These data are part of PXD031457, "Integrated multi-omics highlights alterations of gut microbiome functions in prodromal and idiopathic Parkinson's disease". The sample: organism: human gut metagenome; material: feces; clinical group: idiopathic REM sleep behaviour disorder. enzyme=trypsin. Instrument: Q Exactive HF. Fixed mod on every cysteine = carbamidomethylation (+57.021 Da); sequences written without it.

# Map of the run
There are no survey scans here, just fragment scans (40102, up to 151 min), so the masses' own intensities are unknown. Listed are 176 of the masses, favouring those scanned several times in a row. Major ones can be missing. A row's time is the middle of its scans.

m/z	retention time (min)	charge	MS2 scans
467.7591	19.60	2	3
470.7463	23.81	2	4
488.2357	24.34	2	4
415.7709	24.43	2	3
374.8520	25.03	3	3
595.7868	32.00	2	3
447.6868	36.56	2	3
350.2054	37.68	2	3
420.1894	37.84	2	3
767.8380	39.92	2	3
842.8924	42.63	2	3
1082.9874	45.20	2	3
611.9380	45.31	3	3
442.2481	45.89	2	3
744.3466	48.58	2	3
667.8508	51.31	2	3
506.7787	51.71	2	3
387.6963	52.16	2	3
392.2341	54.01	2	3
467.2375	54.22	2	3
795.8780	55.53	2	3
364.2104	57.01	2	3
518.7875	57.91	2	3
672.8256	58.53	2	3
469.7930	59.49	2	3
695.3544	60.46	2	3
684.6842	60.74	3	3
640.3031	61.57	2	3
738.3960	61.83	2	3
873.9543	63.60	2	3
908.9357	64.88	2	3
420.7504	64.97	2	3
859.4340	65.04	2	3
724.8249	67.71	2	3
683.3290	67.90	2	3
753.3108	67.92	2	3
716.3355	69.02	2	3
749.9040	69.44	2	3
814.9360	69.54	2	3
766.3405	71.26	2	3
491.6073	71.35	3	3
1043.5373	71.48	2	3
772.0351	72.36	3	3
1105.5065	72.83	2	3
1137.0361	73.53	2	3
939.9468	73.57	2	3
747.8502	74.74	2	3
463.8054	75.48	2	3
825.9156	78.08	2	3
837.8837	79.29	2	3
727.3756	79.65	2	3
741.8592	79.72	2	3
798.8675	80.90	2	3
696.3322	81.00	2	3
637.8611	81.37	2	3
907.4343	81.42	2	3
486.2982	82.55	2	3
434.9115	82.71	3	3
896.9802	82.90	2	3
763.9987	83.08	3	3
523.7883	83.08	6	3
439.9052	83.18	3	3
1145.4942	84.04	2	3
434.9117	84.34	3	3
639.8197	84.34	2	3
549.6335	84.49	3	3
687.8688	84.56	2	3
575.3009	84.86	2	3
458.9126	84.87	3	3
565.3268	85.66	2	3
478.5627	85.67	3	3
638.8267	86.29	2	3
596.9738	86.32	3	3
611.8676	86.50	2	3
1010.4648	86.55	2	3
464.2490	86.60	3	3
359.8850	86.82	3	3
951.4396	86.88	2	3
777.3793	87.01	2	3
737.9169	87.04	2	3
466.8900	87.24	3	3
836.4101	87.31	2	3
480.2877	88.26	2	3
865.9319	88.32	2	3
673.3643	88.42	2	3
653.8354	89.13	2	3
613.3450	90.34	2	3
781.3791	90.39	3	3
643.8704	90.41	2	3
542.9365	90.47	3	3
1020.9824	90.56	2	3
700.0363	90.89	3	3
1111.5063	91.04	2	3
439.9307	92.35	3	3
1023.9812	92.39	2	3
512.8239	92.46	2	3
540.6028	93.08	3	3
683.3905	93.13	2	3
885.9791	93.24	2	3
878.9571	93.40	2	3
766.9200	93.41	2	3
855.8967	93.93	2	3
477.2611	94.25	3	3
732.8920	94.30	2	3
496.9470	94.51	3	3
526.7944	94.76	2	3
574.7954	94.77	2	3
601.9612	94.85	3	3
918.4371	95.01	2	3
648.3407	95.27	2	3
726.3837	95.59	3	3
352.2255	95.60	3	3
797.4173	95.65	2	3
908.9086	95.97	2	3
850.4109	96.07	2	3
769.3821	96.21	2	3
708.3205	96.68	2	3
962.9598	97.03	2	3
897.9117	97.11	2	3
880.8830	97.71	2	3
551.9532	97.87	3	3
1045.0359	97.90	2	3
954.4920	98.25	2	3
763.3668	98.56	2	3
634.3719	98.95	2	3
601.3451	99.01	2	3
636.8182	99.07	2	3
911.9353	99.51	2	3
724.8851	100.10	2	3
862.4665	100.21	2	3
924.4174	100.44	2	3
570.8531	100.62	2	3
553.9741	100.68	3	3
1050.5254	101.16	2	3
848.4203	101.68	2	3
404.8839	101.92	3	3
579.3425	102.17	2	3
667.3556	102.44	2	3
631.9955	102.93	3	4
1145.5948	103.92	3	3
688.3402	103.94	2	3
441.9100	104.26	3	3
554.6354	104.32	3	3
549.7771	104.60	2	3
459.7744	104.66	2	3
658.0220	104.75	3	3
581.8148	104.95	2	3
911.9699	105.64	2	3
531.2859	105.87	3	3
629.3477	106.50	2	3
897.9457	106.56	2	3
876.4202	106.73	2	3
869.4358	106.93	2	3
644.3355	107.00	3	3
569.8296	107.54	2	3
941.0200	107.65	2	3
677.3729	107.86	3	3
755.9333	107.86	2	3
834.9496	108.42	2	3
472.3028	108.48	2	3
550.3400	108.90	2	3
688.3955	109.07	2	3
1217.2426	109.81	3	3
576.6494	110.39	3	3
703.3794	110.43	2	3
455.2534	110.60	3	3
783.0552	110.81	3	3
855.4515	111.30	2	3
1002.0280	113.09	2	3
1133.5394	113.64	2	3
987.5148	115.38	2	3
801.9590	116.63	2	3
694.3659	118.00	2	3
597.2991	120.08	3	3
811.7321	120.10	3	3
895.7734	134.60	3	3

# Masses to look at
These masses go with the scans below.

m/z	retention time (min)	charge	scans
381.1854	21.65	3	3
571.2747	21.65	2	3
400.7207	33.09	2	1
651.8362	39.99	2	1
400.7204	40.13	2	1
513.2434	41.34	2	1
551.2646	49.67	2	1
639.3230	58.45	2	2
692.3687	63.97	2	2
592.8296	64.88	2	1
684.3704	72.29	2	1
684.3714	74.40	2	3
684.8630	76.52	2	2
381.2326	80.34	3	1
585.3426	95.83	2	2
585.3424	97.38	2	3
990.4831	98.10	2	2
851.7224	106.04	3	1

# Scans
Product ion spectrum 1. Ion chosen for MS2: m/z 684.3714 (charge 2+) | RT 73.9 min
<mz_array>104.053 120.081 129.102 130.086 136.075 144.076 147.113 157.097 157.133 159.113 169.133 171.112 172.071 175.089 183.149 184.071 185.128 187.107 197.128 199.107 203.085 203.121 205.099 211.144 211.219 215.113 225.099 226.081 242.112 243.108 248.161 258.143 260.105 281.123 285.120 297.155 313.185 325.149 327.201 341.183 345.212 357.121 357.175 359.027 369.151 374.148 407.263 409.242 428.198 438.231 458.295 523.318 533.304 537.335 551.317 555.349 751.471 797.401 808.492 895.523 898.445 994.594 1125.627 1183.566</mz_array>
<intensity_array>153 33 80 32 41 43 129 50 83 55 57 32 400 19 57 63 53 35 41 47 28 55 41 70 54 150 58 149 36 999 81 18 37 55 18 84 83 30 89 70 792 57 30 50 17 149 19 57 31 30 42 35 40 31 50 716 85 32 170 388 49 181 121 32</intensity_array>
Peak identities:
y1+	147.113
y2+	248.161
y3+	345.212
y4+	458.295
y5+	555.349
y7+	751.471
y8+	808.492
y9+	895.523
y10+	994.594
y11+	1125.627
b2+	172.071
b3+	243.108
b4+	374.148
y1-H2O+	129.102
y1-NH3+	130.086
y3-H2O+	327.201
y5-H2O+	537.335
b3-H2O+	225.099
b3-NH3+	226.081
b4-NH3+	357.121
a2+	144.076
a3+	215.113
int(VS-CO)	159.113
int(PV-CO)	169.133
int(PT-CO)	171.112
int(AM-CO)	175.089
int(PL-CO)	183.149
int(VS)	187.107
int(PV)	197.128
int(PT)	199.107
int(AM)	203.085
int(PL)	211.144
int(SGP)	242.112
int(GAM)	260.105
int(VSGP)	341.183
int(PVPL)	407.263
int(PLPT)	409.242
imm M	104.053
Suggested sequence: NGAMVSGPVPLPTK
How sure: high

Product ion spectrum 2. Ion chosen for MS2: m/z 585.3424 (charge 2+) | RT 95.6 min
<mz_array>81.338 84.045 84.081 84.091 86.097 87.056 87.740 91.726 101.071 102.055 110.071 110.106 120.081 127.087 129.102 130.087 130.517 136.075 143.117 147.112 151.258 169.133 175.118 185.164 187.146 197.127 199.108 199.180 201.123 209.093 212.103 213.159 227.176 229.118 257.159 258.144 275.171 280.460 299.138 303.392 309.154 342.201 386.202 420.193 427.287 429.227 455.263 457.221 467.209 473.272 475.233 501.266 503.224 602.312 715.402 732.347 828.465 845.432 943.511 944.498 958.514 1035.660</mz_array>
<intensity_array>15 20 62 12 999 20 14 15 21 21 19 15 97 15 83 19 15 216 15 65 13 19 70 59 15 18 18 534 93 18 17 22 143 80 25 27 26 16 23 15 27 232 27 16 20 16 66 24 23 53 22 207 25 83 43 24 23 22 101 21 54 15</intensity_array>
Peak identities:
y1+	147.112
y2+	275.171
y4+	473.272
y5+	602.312
y6+	715.402
y8+	943.511
b2+	227.176
b3+	342.201
y1-H2O+	129.102
y1-NH3+	130.087
y2-H2O+	257.159
y2-NH3+	258.144
y4-H2O+	455.263
a2+	199.180
int(PT)	199.108
int(ID-CO)	201.123
int(ID)	229.118
imm Q-NH3	84.045
imm K-NH3	84.081
imm L/I	86.097
imm Q	101.071
Suggested sequence: LIDILT[Formyl]PTQK
How sure: low
Other candidates: LIDILTPT[Formyl]QK, low
The doubt is over which residue is modified.

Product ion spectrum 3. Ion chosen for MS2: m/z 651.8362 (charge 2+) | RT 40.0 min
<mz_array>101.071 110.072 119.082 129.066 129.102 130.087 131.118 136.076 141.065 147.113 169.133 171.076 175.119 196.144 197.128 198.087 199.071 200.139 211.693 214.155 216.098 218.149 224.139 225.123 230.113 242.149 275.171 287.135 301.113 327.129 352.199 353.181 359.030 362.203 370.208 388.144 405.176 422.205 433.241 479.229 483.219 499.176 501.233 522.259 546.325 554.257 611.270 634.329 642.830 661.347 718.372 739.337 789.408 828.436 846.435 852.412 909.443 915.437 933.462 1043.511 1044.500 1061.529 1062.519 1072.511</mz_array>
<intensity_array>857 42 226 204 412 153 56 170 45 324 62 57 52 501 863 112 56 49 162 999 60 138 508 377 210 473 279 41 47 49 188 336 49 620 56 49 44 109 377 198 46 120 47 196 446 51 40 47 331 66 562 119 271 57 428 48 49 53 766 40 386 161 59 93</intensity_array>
Peak identities:
y1+	147.113
y2+	218.149
y3+	275.171
y4+	362.203
y5+	433.241
y6+	546.325
y7+	661.347
y8+	718.372
y9+	789.408
y10+	846.435
y11+	933.462
y12+	1061.529
b2+	242.149
b3+	370.208
y1-H2O+	129.102
y1-NH3+	130.087
y2-H2O+	200.139
y12-H2O+	1043.511
y12-NH3+	1044.500
y12-H2O++	522.259
b2-H2O+	224.139
b2-NH3+	225.123
b3-H2O+	352.199
b3-NH3+	353.181
b8-H2O+	739.337
b9-H2O+	852.412
a1+	101.071
a2+	214.155
parent-H2O++	642.830
int(GA)	129.066
int(QS-H2O)	198.087
int(QS)	216.098
int(ASGA)	287.135
int(GAGD)	301.113
Suggested sequence: QLQSGAGDLASGAK
How sure: high

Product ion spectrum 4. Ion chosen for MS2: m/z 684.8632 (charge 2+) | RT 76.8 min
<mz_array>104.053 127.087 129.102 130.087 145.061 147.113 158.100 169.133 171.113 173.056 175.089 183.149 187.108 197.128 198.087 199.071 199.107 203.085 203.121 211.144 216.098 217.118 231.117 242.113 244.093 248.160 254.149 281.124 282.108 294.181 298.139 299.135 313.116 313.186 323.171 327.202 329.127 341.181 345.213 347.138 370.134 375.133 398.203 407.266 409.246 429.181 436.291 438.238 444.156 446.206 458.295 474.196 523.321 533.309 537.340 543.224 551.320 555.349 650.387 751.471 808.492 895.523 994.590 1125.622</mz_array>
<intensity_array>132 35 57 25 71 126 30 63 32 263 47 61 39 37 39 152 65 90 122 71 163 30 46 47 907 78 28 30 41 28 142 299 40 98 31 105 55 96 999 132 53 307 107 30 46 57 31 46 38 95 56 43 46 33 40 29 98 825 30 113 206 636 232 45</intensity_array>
Relative to scan 1, this peptide measures about 0.98 Da heavier. Shared peaks include scan 1's y3+, y4+, y5+, y7+, y8+, y9+, y10+ and y11+. Shifted by that mass: scan 1's b2+ to 173.056, b3+ to 244.093, b4+ to 375.133.
Peak identities:
y1+	147.113
y2+	248.160
y3+	345.213
y4+	458.295
y5+	555.349
y7+	751.471
y8+	808.492
y9+	895.523
y10+	994.590
y11+	1125.622
b2+	173.056
b3+	244.093
b4+	375.133
y1-H2O+	129.102
y1-NH3+	130.087
y3-H2O+	327.202
y5-H2O+	537.340
b6-H2O+	543.224
a2+	145.061
a3+	216.098
a4+	347.138
int(PV-CO)	169.133
int(PT-CO)	171.113
int(AM-CO)	175.089
int(PL-CO)	183.149
int(VS)	187.108
int(PV)	197.128
int(PT)	199.107
int(AM)	203.085
int(MV-CO)	203.121
int(PL)	211.144
int(MV)	231.117
int(SGP)	242.113
int(GPV)	254.149
int(PVP)	294.181
int(VSGP)	341.181
int(PVPL)	407.266
int(PLPT)	409.246
imm M	104.053
Suggested sequence: N[Deamidated]GAMVSGPVPLPTK
How sure: high

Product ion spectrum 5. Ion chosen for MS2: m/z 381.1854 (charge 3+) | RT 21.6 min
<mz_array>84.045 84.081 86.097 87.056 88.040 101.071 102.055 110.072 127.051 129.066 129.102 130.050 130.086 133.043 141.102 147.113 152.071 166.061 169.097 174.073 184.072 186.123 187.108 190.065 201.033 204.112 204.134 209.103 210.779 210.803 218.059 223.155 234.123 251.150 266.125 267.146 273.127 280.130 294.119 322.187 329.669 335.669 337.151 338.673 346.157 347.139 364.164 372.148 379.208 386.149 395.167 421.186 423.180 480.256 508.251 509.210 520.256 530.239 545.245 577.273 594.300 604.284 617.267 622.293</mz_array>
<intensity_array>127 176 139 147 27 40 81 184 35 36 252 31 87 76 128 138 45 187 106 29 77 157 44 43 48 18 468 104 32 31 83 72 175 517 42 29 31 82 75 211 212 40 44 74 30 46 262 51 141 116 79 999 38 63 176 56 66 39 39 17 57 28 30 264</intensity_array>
Peak identities:
y1+	147.113
y2+	204.134
y3+	364.164
y4+	421.186
y5+	520.256
b2+	251.150
b3+	322.187
b4+	379.208
b5+	508.251
b6+	622.293
y1-H2O+	129.102
y1-NH3+	130.086
y2-H2O+	186.123
y2-NH3+	187.108
y3-H2O+	346.157
y3-NH3+	347.139
y3-NH3++	174.073
y6-NH3+	617.267
b6-H2O+	604.284
a2+	223.155
a5+	480.256
a6+	594.300
int(AG-CO)	101.071
int(AG)	129.066
int(GC-CO)	190.065
int(HA)	209.103
int(GC)	218.059
int(HAG)	266.125
int(AGEN)	372.148
int(HAGE)	395.167
imm E-H2O	84.045
imm K-NH3	84.081
imm L/I	86.097
imm N	87.056
imm E	102.055
imm H	110.072
imm C(cam)	133.043
Suggested sequence: IHAGENVGCGK
How sure: high

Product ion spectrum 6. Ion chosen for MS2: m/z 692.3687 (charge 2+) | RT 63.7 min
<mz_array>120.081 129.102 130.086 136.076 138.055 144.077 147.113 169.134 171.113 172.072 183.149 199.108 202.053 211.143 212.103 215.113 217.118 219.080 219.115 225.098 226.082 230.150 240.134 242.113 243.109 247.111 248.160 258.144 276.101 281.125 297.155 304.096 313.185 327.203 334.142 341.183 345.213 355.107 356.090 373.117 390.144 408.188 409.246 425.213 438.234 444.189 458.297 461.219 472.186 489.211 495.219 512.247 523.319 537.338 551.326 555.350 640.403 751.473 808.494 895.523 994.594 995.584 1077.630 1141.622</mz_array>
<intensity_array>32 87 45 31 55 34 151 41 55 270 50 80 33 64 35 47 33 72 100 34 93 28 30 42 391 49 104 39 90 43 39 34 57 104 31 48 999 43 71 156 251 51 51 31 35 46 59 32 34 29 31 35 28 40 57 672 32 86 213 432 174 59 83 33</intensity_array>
Compared with scan 1, this peptide measures about 15.99 Da heavier. Recurring here: that scan's y2+, y3+, y4+, y5+, y7+, y8+, y9+ and y10+. Moved by the same mass: that scan's b4+ to 390.144, y11+ to 1141.622.
Peak identities:
y1+	147.113
y2+	248.160
y3+	345.213
y4+	458.297
y5+	555.350
y7+	751.473
y8+	808.494
y9+	895.523
y10+	994.594
y11+	1141.622
b2+	172.072
b3+	243.109
b4+	390.144
b5+	489.211
y1-H2O+	129.102
y1-NH3+	130.086
y2-H2O+	230.150
y3-H2O+	327.203
y5-H2O+	537.338
y11-CH4SO+	1077.630
b3-H2O+	225.098
b3-NH3+	226.082
b4-NH3+	373.117
b5-CH4SO+	425.213
b5-NH3+	472.186
b6-CH4SO+	512.247
a2+	144.077
a3+	215.113
a5+	461.219
int(PT-CO)	171.113
int(PL-CO)	183.149
int(PT)	199.108
int(PL)	211.143
int(AM[Oxidation])	219.080
int(M[Oxidation]V-CO)	219.115
int(SGP)	242.113
int(M[Oxidation]V)	247.111
int(GAM[Oxidation])	276.101
int(M[Oxidation]VS)	334.142
int(VSGP)	341.183
int(PLPT)	409.246
Suggested sequence: NGAM[Oxidation]VSGPVPLPTK
How sure: high

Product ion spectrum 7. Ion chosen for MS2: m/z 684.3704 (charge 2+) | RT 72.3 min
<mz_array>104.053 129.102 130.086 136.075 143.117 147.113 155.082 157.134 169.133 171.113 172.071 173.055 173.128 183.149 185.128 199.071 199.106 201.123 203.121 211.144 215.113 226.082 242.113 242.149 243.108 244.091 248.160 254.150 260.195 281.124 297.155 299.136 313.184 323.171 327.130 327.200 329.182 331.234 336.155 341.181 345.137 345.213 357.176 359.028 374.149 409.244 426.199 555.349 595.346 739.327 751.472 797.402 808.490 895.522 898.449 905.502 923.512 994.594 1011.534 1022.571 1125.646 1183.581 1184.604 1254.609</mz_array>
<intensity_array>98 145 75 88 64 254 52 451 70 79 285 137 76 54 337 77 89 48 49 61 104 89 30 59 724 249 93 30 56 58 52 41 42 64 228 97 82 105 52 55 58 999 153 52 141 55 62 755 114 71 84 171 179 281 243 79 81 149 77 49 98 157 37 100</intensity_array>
The same precursor as scan 1, but 2 min earlier. Shared peaks include that scan's y1+, y2+, y3+, y5+, y7+, y8+, y9+ and y10+.
Peak identities:
y1+	147.113
y2+	248.160
y3+	345.213
y5+	555.349
y7+	751.472
y8+	808.490
y9+	895.522
y10+	994.594
b2+	172.071
b3+	243.108
b4+	374.149
y1-H2O+	129.102
y1-NH3+	130.086
y3-H2O+	327.200
b3-NH3+	226.082
a3+	215.113
int(GP)	155.082
int(PT-CO)	171.113
int(PL-CO)	183.149
int(PT)	199.106
int(PL)	211.144
int(SGP)	242.113
int(GPV)	254.150
int(VSGP)	341.181
int(PLPT)	409.244
imm M	104.053
Suggested sequence: NGAMVSGPVPLPTK
How sure: high

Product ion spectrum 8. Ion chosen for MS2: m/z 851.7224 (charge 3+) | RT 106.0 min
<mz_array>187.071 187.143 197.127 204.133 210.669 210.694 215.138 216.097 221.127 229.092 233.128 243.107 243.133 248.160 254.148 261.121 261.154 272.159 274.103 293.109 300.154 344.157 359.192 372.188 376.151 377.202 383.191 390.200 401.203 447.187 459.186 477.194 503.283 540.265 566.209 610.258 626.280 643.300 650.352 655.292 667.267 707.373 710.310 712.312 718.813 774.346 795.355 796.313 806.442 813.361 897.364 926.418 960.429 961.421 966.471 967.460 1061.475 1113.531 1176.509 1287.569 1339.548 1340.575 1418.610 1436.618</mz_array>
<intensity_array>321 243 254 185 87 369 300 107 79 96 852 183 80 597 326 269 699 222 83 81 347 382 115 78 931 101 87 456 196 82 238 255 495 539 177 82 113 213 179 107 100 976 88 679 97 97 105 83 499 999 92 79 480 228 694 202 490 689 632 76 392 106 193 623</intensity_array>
Peak identities:
y2+	204.133
y3+	261.154
y4+	390.200
y5+	503.283
y6+	650.352
y7+	707.373
y8+	806.442
y9+	966.471
y10+	1113.531
y14++	774.346
b8++	447.187
b12++	655.292
y4-H2O+	372.188
int(LEG)	300.154
Suggested sequence: CEASYPGKITSN[Deamidated]MFCVGFLEGGK
How sure: medium
Other candidates: CEASYPGKITSNMFCVGFLEGGK at M+1, very low
The extra dalton could be deamidation or an isotope peak.

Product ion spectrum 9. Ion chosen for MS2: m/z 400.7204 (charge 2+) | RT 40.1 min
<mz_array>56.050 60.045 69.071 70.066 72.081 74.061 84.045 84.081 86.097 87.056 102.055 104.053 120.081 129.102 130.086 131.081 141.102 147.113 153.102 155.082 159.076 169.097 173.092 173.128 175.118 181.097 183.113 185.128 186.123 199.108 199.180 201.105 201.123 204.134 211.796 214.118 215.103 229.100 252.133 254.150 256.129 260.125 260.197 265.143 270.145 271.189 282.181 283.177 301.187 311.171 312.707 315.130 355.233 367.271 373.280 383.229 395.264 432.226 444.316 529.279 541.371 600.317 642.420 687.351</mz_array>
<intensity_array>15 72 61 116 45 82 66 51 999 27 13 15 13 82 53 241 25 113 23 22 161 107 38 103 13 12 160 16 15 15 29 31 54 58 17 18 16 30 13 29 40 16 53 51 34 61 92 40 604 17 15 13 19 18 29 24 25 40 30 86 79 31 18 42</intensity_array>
Peak identities:
y1+	147.113
y2+	204.134
y3+	301.187
y4+	432.226
y5+	529.279
y5++	265.143
y6+	600.317
y7+	687.351
b2+	201.123
y1-H2O+	129.102
y1-NH3+	130.086
y2-H2O+	186.123
y3-H2O+	283.177
b2-H2O+	183.113
b3-H2O+	254.150
a2+	173.128
int(SA-CO)	131.081
int(AP-CO)	141.102
int(PG)	155.082
int(SA)	159.076
int(AP)	169.097
int(PM-CO)	201.105
int(PM)	229.100
int(SAP)	256.129
imm S	60.045
imm P	70.066
imm K-NH3	84.081
imm L/I	86.097
imm M	104.053
Suggested sequence: ISAPMPGK
How sure: high

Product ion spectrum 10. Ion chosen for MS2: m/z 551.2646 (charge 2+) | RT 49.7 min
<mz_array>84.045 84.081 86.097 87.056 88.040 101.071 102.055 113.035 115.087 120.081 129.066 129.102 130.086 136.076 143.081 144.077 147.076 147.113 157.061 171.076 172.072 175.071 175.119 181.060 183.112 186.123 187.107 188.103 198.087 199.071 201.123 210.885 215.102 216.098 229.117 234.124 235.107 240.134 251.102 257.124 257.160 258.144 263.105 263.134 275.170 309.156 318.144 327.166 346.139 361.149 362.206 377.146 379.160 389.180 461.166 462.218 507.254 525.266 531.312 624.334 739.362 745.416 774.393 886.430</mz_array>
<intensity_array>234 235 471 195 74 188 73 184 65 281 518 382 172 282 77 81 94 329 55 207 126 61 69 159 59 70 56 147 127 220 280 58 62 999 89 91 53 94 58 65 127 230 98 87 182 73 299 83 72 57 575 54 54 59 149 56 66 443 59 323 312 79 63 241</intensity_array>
Peak identities:
y1+	147.113
y2+	275.170
y3+	362.206
y4+	525.266
y4++	263.134
y5+	624.334
y6+	739.362
y7+	886.430
b2+	216.098
y1-H2O+	129.102
y1-NH3+	130.086
y2-H2O+	257.160
y2-NH3+	258.144
y4-H2O+	507.254
b2-H2O+	198.087
b2-NH3+	199.071
b3-NH3+	346.139
b4-NH3+	461.166
a2+	188.103
int(DV-CO)	187.107
int(DV)	215.102
int(YS)	251.102
int(YSQ-H2O)	361.149
int(NFD)	377.146
int(YSQ)	379.160
imm Q-NH3	84.045
imm K-NH3	84.081
imm N	87.056
imm D	88.040
imm Q	101.071
imm F	120.081
imm Y	136.076
Suggested sequence: TNFDVYSQK
How sure: high

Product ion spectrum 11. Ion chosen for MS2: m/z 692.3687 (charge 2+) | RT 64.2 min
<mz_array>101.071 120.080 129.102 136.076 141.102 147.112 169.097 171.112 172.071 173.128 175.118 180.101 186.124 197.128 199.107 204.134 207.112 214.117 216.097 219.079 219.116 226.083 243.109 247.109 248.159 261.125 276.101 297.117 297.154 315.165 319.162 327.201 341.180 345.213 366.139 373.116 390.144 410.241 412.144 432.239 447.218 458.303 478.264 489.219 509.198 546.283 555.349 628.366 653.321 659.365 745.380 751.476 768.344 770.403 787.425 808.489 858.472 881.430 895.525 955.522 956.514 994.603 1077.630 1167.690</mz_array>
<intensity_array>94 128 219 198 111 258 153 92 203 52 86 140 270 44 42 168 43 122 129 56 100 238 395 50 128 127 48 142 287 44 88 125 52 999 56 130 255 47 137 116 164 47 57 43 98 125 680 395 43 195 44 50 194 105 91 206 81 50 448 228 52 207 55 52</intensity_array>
The same precursor as scan 6. Recurring here: scan 6's y2+, y3+, y4+, y5+, y7+, y8+, y9+ and y10+.
Peak identities:
y1+	147.112
y2+	248.159
y3+	345.213
y4+	458.303
y5+	555.349
y7+	751.476
y8+	808.489
y9+	895.525
y10+	994.603
b2+	172.071
b3+	243.109
b4+	390.144
b5+	489.219
y1-H2O+	129.102
y3-H2O+	327.201
y11-CH4SO+	1077.630
b3-NH3+	226.083
b4-NH3+	373.116
int(PT-CO)	171.112
int(PV)	197.128
int(PT)	199.107
int(AM[Oxidation])	219.079
int(M[Oxidation]V-CO)	219.116
int(M[Oxidation]V)	247.109
int(GAM[Oxidation])	276.101
int(VSGP)	341.180
Suggested sequence: NGAM[Oxidation]VSGPVPLPTK
How sure: high

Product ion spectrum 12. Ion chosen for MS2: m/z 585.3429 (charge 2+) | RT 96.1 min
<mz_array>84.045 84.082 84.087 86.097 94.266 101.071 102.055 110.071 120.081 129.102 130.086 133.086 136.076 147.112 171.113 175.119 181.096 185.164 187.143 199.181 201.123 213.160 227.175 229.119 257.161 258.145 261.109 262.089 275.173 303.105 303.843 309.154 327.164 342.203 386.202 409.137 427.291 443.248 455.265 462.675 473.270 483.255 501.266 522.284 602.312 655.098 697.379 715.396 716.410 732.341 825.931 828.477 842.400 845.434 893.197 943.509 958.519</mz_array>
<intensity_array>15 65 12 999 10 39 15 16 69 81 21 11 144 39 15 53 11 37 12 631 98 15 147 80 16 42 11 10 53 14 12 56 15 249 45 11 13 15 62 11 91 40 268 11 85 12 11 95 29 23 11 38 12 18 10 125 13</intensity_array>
Peak identities:
y1+	147.112
y2+	275.173
y4+	501.266
y5+	602.312
y6+	715.396
y7+	828.477
y8+	943.509
b2+	227.175
b3+	342.203
y1-H2O+	129.102
y1-NH3+	130.086
y2-H2O+	257.161
y2-NH3+	258.145
y3-H2O+	386.202
y4-H2O+	483.255
y6-H2O+	697.379
a2+	199.181
int(ID-CO)	201.123
int(ID)	229.119
int(DILT)	443.248
imm Q-NH3	84.045
imm K-NH3	84.082
imm L/I	86.097
imm Q	101.071
Suggested sequence: LIDILTPT[Formyl]QK
How sure: fairly high
Other candidates: LIDILT[Formyl]PTQK, very low
The doubt is over which residue is modified.

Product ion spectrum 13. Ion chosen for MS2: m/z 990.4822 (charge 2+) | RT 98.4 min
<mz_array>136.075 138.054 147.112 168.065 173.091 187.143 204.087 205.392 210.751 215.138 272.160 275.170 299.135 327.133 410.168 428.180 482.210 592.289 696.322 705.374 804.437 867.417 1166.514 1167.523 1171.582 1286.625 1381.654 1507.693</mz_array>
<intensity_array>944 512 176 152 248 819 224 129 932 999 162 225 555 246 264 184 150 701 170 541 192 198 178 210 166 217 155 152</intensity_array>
Peak identities:
y1+	147.112
y3+	275.170
y6+	592.289
y7+	705.374
y8+	804.437
y11+	1171.582
y12+	1286.625
b2+	215.138
a2+	187.143
int(AT)	173.091
imm Y	136.075
Suggested sequence: TLATSGYN[Deamidated]GFYVITTDGAK
How sure: fairly high

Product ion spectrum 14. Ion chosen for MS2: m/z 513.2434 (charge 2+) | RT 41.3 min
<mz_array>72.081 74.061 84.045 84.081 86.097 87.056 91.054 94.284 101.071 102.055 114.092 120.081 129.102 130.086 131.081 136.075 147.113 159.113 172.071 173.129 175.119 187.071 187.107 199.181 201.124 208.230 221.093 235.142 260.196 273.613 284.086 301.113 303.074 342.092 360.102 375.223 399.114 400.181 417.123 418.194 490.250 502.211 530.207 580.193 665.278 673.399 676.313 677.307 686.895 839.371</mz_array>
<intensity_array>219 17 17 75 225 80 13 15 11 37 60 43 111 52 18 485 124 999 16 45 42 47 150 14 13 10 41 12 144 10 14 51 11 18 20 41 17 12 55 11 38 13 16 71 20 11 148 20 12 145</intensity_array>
Peak identities:
y1+	147.113
y2+	260.196
y3+	375.223
y4+	490.250
y6+	676.313
y7+	839.371
b2+	187.107
y1-H2O+	129.102
y1-NH3+	130.086
a2+	159.113
int(GE)	187.071
int(YG)	221.093
int(EDD-H2O)	342.092
int(EDD)	360.102
int(GEDD)	417.123
imm V	72.081
imm E-H2O	84.045
imm K-NH3	84.081
imm L/I	86.097
imm E	102.055
imm Y	136.075
Suggested sequence: SVYGEDDIK
How sure: high

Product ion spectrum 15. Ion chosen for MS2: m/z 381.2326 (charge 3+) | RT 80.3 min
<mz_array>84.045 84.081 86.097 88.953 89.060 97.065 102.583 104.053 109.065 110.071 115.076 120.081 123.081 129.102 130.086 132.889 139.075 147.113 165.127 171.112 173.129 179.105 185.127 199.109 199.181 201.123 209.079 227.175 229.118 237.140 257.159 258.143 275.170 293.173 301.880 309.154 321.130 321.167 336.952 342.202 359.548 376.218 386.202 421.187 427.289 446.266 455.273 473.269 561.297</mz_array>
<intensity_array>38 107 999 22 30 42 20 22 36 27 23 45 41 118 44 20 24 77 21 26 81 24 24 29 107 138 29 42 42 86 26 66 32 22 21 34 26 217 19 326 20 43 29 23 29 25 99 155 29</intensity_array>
Relative to scan 12, this peptide measures about 28.00 Da lighter. The peaks in common include that scan's b2+, b3+, y1+ and y2+. Moved by the same mass: scan 12's y4+ to 473.269.
Peak identities:
y1+	147.113
y2+	275.170
y3+	376.218
y4+	473.269
y4++	237.140
b2+	227.175
b3+	342.202
y1-H2O+	129.102
y1-NH3+	130.086
y2-H2O+	257.159
y2-NH3+	258.143
a2+	199.181
int(TP-CO)	171.112
int(TP)	199.109
int(ID-CO)	201.123
int(ID)	229.118
imm Q-NH3	84.045
imm K-NH3	84.081
imm L/I	86.097
Suggested sequence: LIDILTPTQK
How sure: high

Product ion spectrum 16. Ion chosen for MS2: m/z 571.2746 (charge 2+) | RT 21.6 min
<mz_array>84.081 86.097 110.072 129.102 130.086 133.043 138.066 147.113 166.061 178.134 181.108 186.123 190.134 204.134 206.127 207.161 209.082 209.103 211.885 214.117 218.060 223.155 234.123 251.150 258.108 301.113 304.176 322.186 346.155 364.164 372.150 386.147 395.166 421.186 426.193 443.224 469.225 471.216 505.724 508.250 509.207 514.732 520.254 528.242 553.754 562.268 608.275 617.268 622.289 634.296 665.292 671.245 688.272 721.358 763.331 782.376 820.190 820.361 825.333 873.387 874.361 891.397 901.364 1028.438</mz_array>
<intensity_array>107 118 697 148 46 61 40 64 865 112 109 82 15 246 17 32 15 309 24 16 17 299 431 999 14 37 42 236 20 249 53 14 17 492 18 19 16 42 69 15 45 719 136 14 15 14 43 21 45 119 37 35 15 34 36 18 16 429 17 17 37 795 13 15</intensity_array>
Same neutral mass as scan 5, in a different charge state and at about the same time. The peaks in common include scan 5's b3+, b5+, b6+, y1+, y2+, y3+, y4+ and y5+.
Peak identities:
y1+	147.113
y2+	204.134
y3+	364.164
y4+	421.186
y5+	520.254
y6+	634.296
y8+	820.361
y9+	891.397
y10++	514.732
b2+	251.150
b3+	322.186
b5+	508.250
b6+	622.289
b7+	721.358
y1-H2O+	129.102
y1-NH3+	130.086
y2-H2O+	186.123
y3-H2O+	346.155
y6-NH3+	617.268
y9-H2O+	873.387
y10-H2O++	505.724
b3-H2O+	304.176
a2+	223.155
parent-H2O++	562.268
int(HA-CO)	181.108
int(HA)	209.103
int(NV)	214.117
int(GC)	218.060
int(AGE)	258.108
int(GEN)	301.113
int(AGEN)	372.150
int(HAGE)	395.166
imm K-NH3	84.081
imm L/I	86.097
imm H	110.072
imm C(cam)	133.043
Suggested sequence: IHAGENVGCGK
How sure: high

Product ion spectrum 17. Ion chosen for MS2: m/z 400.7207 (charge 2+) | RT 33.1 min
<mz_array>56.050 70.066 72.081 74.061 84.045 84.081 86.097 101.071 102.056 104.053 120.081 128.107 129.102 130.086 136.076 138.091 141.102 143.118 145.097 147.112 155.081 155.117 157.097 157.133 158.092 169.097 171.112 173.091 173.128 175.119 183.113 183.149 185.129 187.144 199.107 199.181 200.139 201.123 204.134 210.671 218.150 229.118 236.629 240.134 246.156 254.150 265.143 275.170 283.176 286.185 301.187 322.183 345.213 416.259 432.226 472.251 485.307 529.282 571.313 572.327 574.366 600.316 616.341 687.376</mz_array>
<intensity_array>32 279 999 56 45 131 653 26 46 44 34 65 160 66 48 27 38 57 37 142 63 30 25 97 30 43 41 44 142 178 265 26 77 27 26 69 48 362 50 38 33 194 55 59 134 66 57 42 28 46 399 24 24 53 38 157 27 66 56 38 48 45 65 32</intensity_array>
The same precursor as scan 9, but 7 min earlier. Shared peaks include scan 9's b2+, y1+, y2+, y3+, y4+, y5+, y5++ and y6+.
Peak identities:
y1+	147.112
y2+	204.134
y3+	301.187
y4+	432.226
y5+	529.282
y5++	265.143
y6+	600.316
b2+	201.123
y1-H2O+	129.102
y1-NH3+	130.086
y3-H2O+	283.176
b2-H2O+	183.113
b3-H2O+	254.150
a2+	173.128
int(AP-CO)	141.102
int(PG)	155.081
int(AP)	169.097
imm P	70.066
imm K-NH3	84.081
imm L/I	86.097
imm M	104.053
Suggested sequence: ISAPMPGK
How sure: high

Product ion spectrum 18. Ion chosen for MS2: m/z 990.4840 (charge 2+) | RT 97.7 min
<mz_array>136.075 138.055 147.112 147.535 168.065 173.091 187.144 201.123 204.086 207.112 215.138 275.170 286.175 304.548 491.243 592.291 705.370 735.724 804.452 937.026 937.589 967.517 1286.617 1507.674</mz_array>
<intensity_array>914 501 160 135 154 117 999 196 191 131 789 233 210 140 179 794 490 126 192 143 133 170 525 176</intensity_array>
Same precursor as scan 13. Recurring here: that scan's b2+, y1+, y3+, y6+, y7+, y8+ and y12+.
Peak identities:
y1+	147.112
y3+	275.170
y5+	491.243
y6+	592.291
y7+	705.370
y8+	804.452
y9+	967.517
y12+	1286.617
b2+	215.138
b3+	286.175
y2-NH3+	201.123
a2+	187.144
int(AT)	173.091
imm Y	136.075
Suggested sequence: TLATSGYN[Deamidated]GFYVITTDGAK
How sure: fairly high

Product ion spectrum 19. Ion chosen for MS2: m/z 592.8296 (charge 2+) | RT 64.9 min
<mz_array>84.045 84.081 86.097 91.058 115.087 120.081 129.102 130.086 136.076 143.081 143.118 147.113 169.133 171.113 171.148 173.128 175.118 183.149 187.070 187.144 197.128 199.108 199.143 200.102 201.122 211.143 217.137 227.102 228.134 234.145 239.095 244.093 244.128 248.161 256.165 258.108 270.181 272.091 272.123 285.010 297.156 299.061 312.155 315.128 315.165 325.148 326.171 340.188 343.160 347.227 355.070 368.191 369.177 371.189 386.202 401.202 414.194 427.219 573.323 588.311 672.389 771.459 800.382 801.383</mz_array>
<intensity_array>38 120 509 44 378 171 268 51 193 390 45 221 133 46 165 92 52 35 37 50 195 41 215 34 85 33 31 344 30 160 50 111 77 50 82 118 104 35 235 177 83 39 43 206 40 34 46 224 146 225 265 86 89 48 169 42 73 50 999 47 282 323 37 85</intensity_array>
Peak identities:
y1+	147.113
y2+	234.145
y3+	347.227
y5+	573.323
y6+	672.389
y7+	771.459
b2+	143.081
b3+	258.108
b4+	315.128
b5+	414.194
y1-H2O+	129.102
y1-NH3+	130.086
a2+	115.087
a5+	386.202
int(VP-CO)	169.133
int(VV-CO)	171.148
int(IS-CO)	173.128
int(AD)	187.070
int(VP)	197.128
int(PE-CO)	199.108
int(VV)	199.143
int(IS)	201.122
int(PE)	227.102
int(ADG)	244.093
int(GVV)	256.165
int(DGV)	272.123
int(VPE)	326.171
int(PEI)	340.188
int(ADGV)	343.160
int(DGVV)	371.189
int(PEIS)	427.219
imm E-H2O	84.045
imm K-NH3	84.081
imm L/I	86.097
Suggested sequence: AADGVVVPEISK
How sure: high

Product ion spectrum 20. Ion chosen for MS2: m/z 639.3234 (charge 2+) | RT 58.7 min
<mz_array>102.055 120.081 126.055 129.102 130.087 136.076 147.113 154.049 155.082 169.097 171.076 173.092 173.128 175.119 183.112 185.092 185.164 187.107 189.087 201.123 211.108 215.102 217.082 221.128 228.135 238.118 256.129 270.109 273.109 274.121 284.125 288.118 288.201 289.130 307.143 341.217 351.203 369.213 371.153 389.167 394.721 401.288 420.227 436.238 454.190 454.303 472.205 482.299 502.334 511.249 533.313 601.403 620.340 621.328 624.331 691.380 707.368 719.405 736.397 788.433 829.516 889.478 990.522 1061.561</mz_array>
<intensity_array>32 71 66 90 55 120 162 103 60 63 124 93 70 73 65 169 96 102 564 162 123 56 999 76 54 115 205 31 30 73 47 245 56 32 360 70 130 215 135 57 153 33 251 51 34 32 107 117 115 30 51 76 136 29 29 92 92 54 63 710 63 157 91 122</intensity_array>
Peak identities:
y1+	147.113
y2+	307.143
y3+	420.227
y4+	533.313
y5+	620.340
y6+	691.380
y7+	788.433
y7++	394.721
y8+	889.478
y9+	990.522
y10+	1061.561
b2+	217.082
b3+	288.118
b4+	389.167
y1-H2O+	129.102
y1-NH3+	130.087
y2-H2O+	289.130
y8-H2O++	436.238
b3-H2O+	270.109
b4-H2O+	371.153
b5-H2O+	472.205
a2+	189.087
int(AT-H2O)	155.082
int(PA)	169.097
int(AT)	173.092
int(SI-CO)	173.128
int(SI-H2O)	183.112
int(SI)	201.123
int(PAS-H2O)	238.118
int(PAS)	256.129
int(IC)	274.121
int(PASI)	369.213
int(PASII)	482.299
imm E	102.055
Suggested sequence: SEATTPASIICK
How sure: high

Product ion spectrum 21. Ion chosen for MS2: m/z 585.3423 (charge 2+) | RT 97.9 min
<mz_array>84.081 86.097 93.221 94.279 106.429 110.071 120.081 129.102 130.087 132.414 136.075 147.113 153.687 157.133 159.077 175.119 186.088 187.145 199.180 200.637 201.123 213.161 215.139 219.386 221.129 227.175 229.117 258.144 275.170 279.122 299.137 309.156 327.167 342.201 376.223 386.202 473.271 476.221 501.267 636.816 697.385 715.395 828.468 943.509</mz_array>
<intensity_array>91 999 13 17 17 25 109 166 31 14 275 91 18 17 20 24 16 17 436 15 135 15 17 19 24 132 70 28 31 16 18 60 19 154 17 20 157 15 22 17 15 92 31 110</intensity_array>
The same precursor as scan 12, but 2 min later. A modification may sit on another residue here, which would move the fragments between the two sites. The peaks in common include that scan's b2+, b3+, y1+, y2+, y6+ and y8+.
Peak identities:
y1+	147.113
y2+	275.170
y3+	376.223
y4+	473.271
y6+	715.395
y8+	943.509
b2+	227.175
b3+	342.201
y1-H2O+	129.102
y1-NH3+	130.087
y2-NH3+	258.144
y6-H2O+	697.385
a2+	199.180
int(ID-CO)	201.123
int(ID)	229.117
int(PTQ-H2O)	309.156
int(PTQ)	327.167
imm K-NH3	84.081
imm L/I	86.097
Suggested sequence: LIDILT[Formyl]PTQK
How sure: medium
Other candidates: LIDILTPT[Formyl]QK, very low
The doubt is over which residue is modified.

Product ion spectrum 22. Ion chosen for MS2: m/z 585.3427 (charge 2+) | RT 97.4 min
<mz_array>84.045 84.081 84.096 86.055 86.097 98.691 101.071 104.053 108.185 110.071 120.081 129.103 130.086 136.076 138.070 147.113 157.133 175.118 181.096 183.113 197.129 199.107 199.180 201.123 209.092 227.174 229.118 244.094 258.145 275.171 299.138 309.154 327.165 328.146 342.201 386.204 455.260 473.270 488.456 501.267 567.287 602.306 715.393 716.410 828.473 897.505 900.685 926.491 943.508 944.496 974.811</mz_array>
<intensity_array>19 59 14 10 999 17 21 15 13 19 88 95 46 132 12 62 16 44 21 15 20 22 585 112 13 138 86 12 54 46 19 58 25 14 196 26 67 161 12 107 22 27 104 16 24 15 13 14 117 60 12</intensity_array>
Same precursor as scan 12. A modification may sit on another residue here, which would move the fragments between the two sites. Recurring here: that scan's b2+, b3+, y1+, y2+, y5+, y6+, y7+ and y8+.
Peak identities:
y1+	147.113
y2+	275.171
y4+	473.270
y5+	602.306
y6+	715.393
y7+	828.473
y8+	943.508
b2+	227.174
b3+	342.201
y1-H2O+	129.103
y1-NH3+	130.086
y2-NH3+	258.145
y4-H2O+	455.260
y8-NH3+	926.491
a2+	199.180
int(PT-H2O)	181.096
int(PT)	199.107
int(ID-CO)	201.123
int(ID)	229.118
int(PTQ-H2O)	309.154
int(PTQ)	327.165
imm Q-NH3	84.045
imm K-NH3	84.081
imm L/I	86.097
imm Q	101.071
Suggested sequence: LIDILT[Formyl]PTQK
How sure: fairly high

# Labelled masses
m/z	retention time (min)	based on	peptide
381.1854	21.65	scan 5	IHAGENVGCGK
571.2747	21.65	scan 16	IHAGENVGCGK
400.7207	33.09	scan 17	ISAPMPGK
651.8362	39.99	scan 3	QLQSGAGDLASGAK
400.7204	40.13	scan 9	ISAPMPGK
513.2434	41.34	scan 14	SVYGEDDIK
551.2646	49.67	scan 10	TNFDVYSQK
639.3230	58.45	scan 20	SEATTPASIICK
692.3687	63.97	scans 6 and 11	NGAM[Oxidation]VSGPVPLPTK
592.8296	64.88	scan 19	AADGVVVPEISK
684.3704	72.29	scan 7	NGAMVSGPVPLPTK
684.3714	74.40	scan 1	NGAMVSGPVPLPTK
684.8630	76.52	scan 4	N[Deamidated]GAMVSGPVPLPTK
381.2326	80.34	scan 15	LIDILTPTQK
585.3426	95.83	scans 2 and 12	LIDILTPT[Formyl]QK (site uncertain)
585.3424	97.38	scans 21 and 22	LIDILT[Formyl]PTQK
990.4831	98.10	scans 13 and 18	TLATSGYN[Deamidated]GFYVITTDGAK
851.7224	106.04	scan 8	CEASYPGKITSN[Deamidated]MFCVGFLEGGK (uncertain)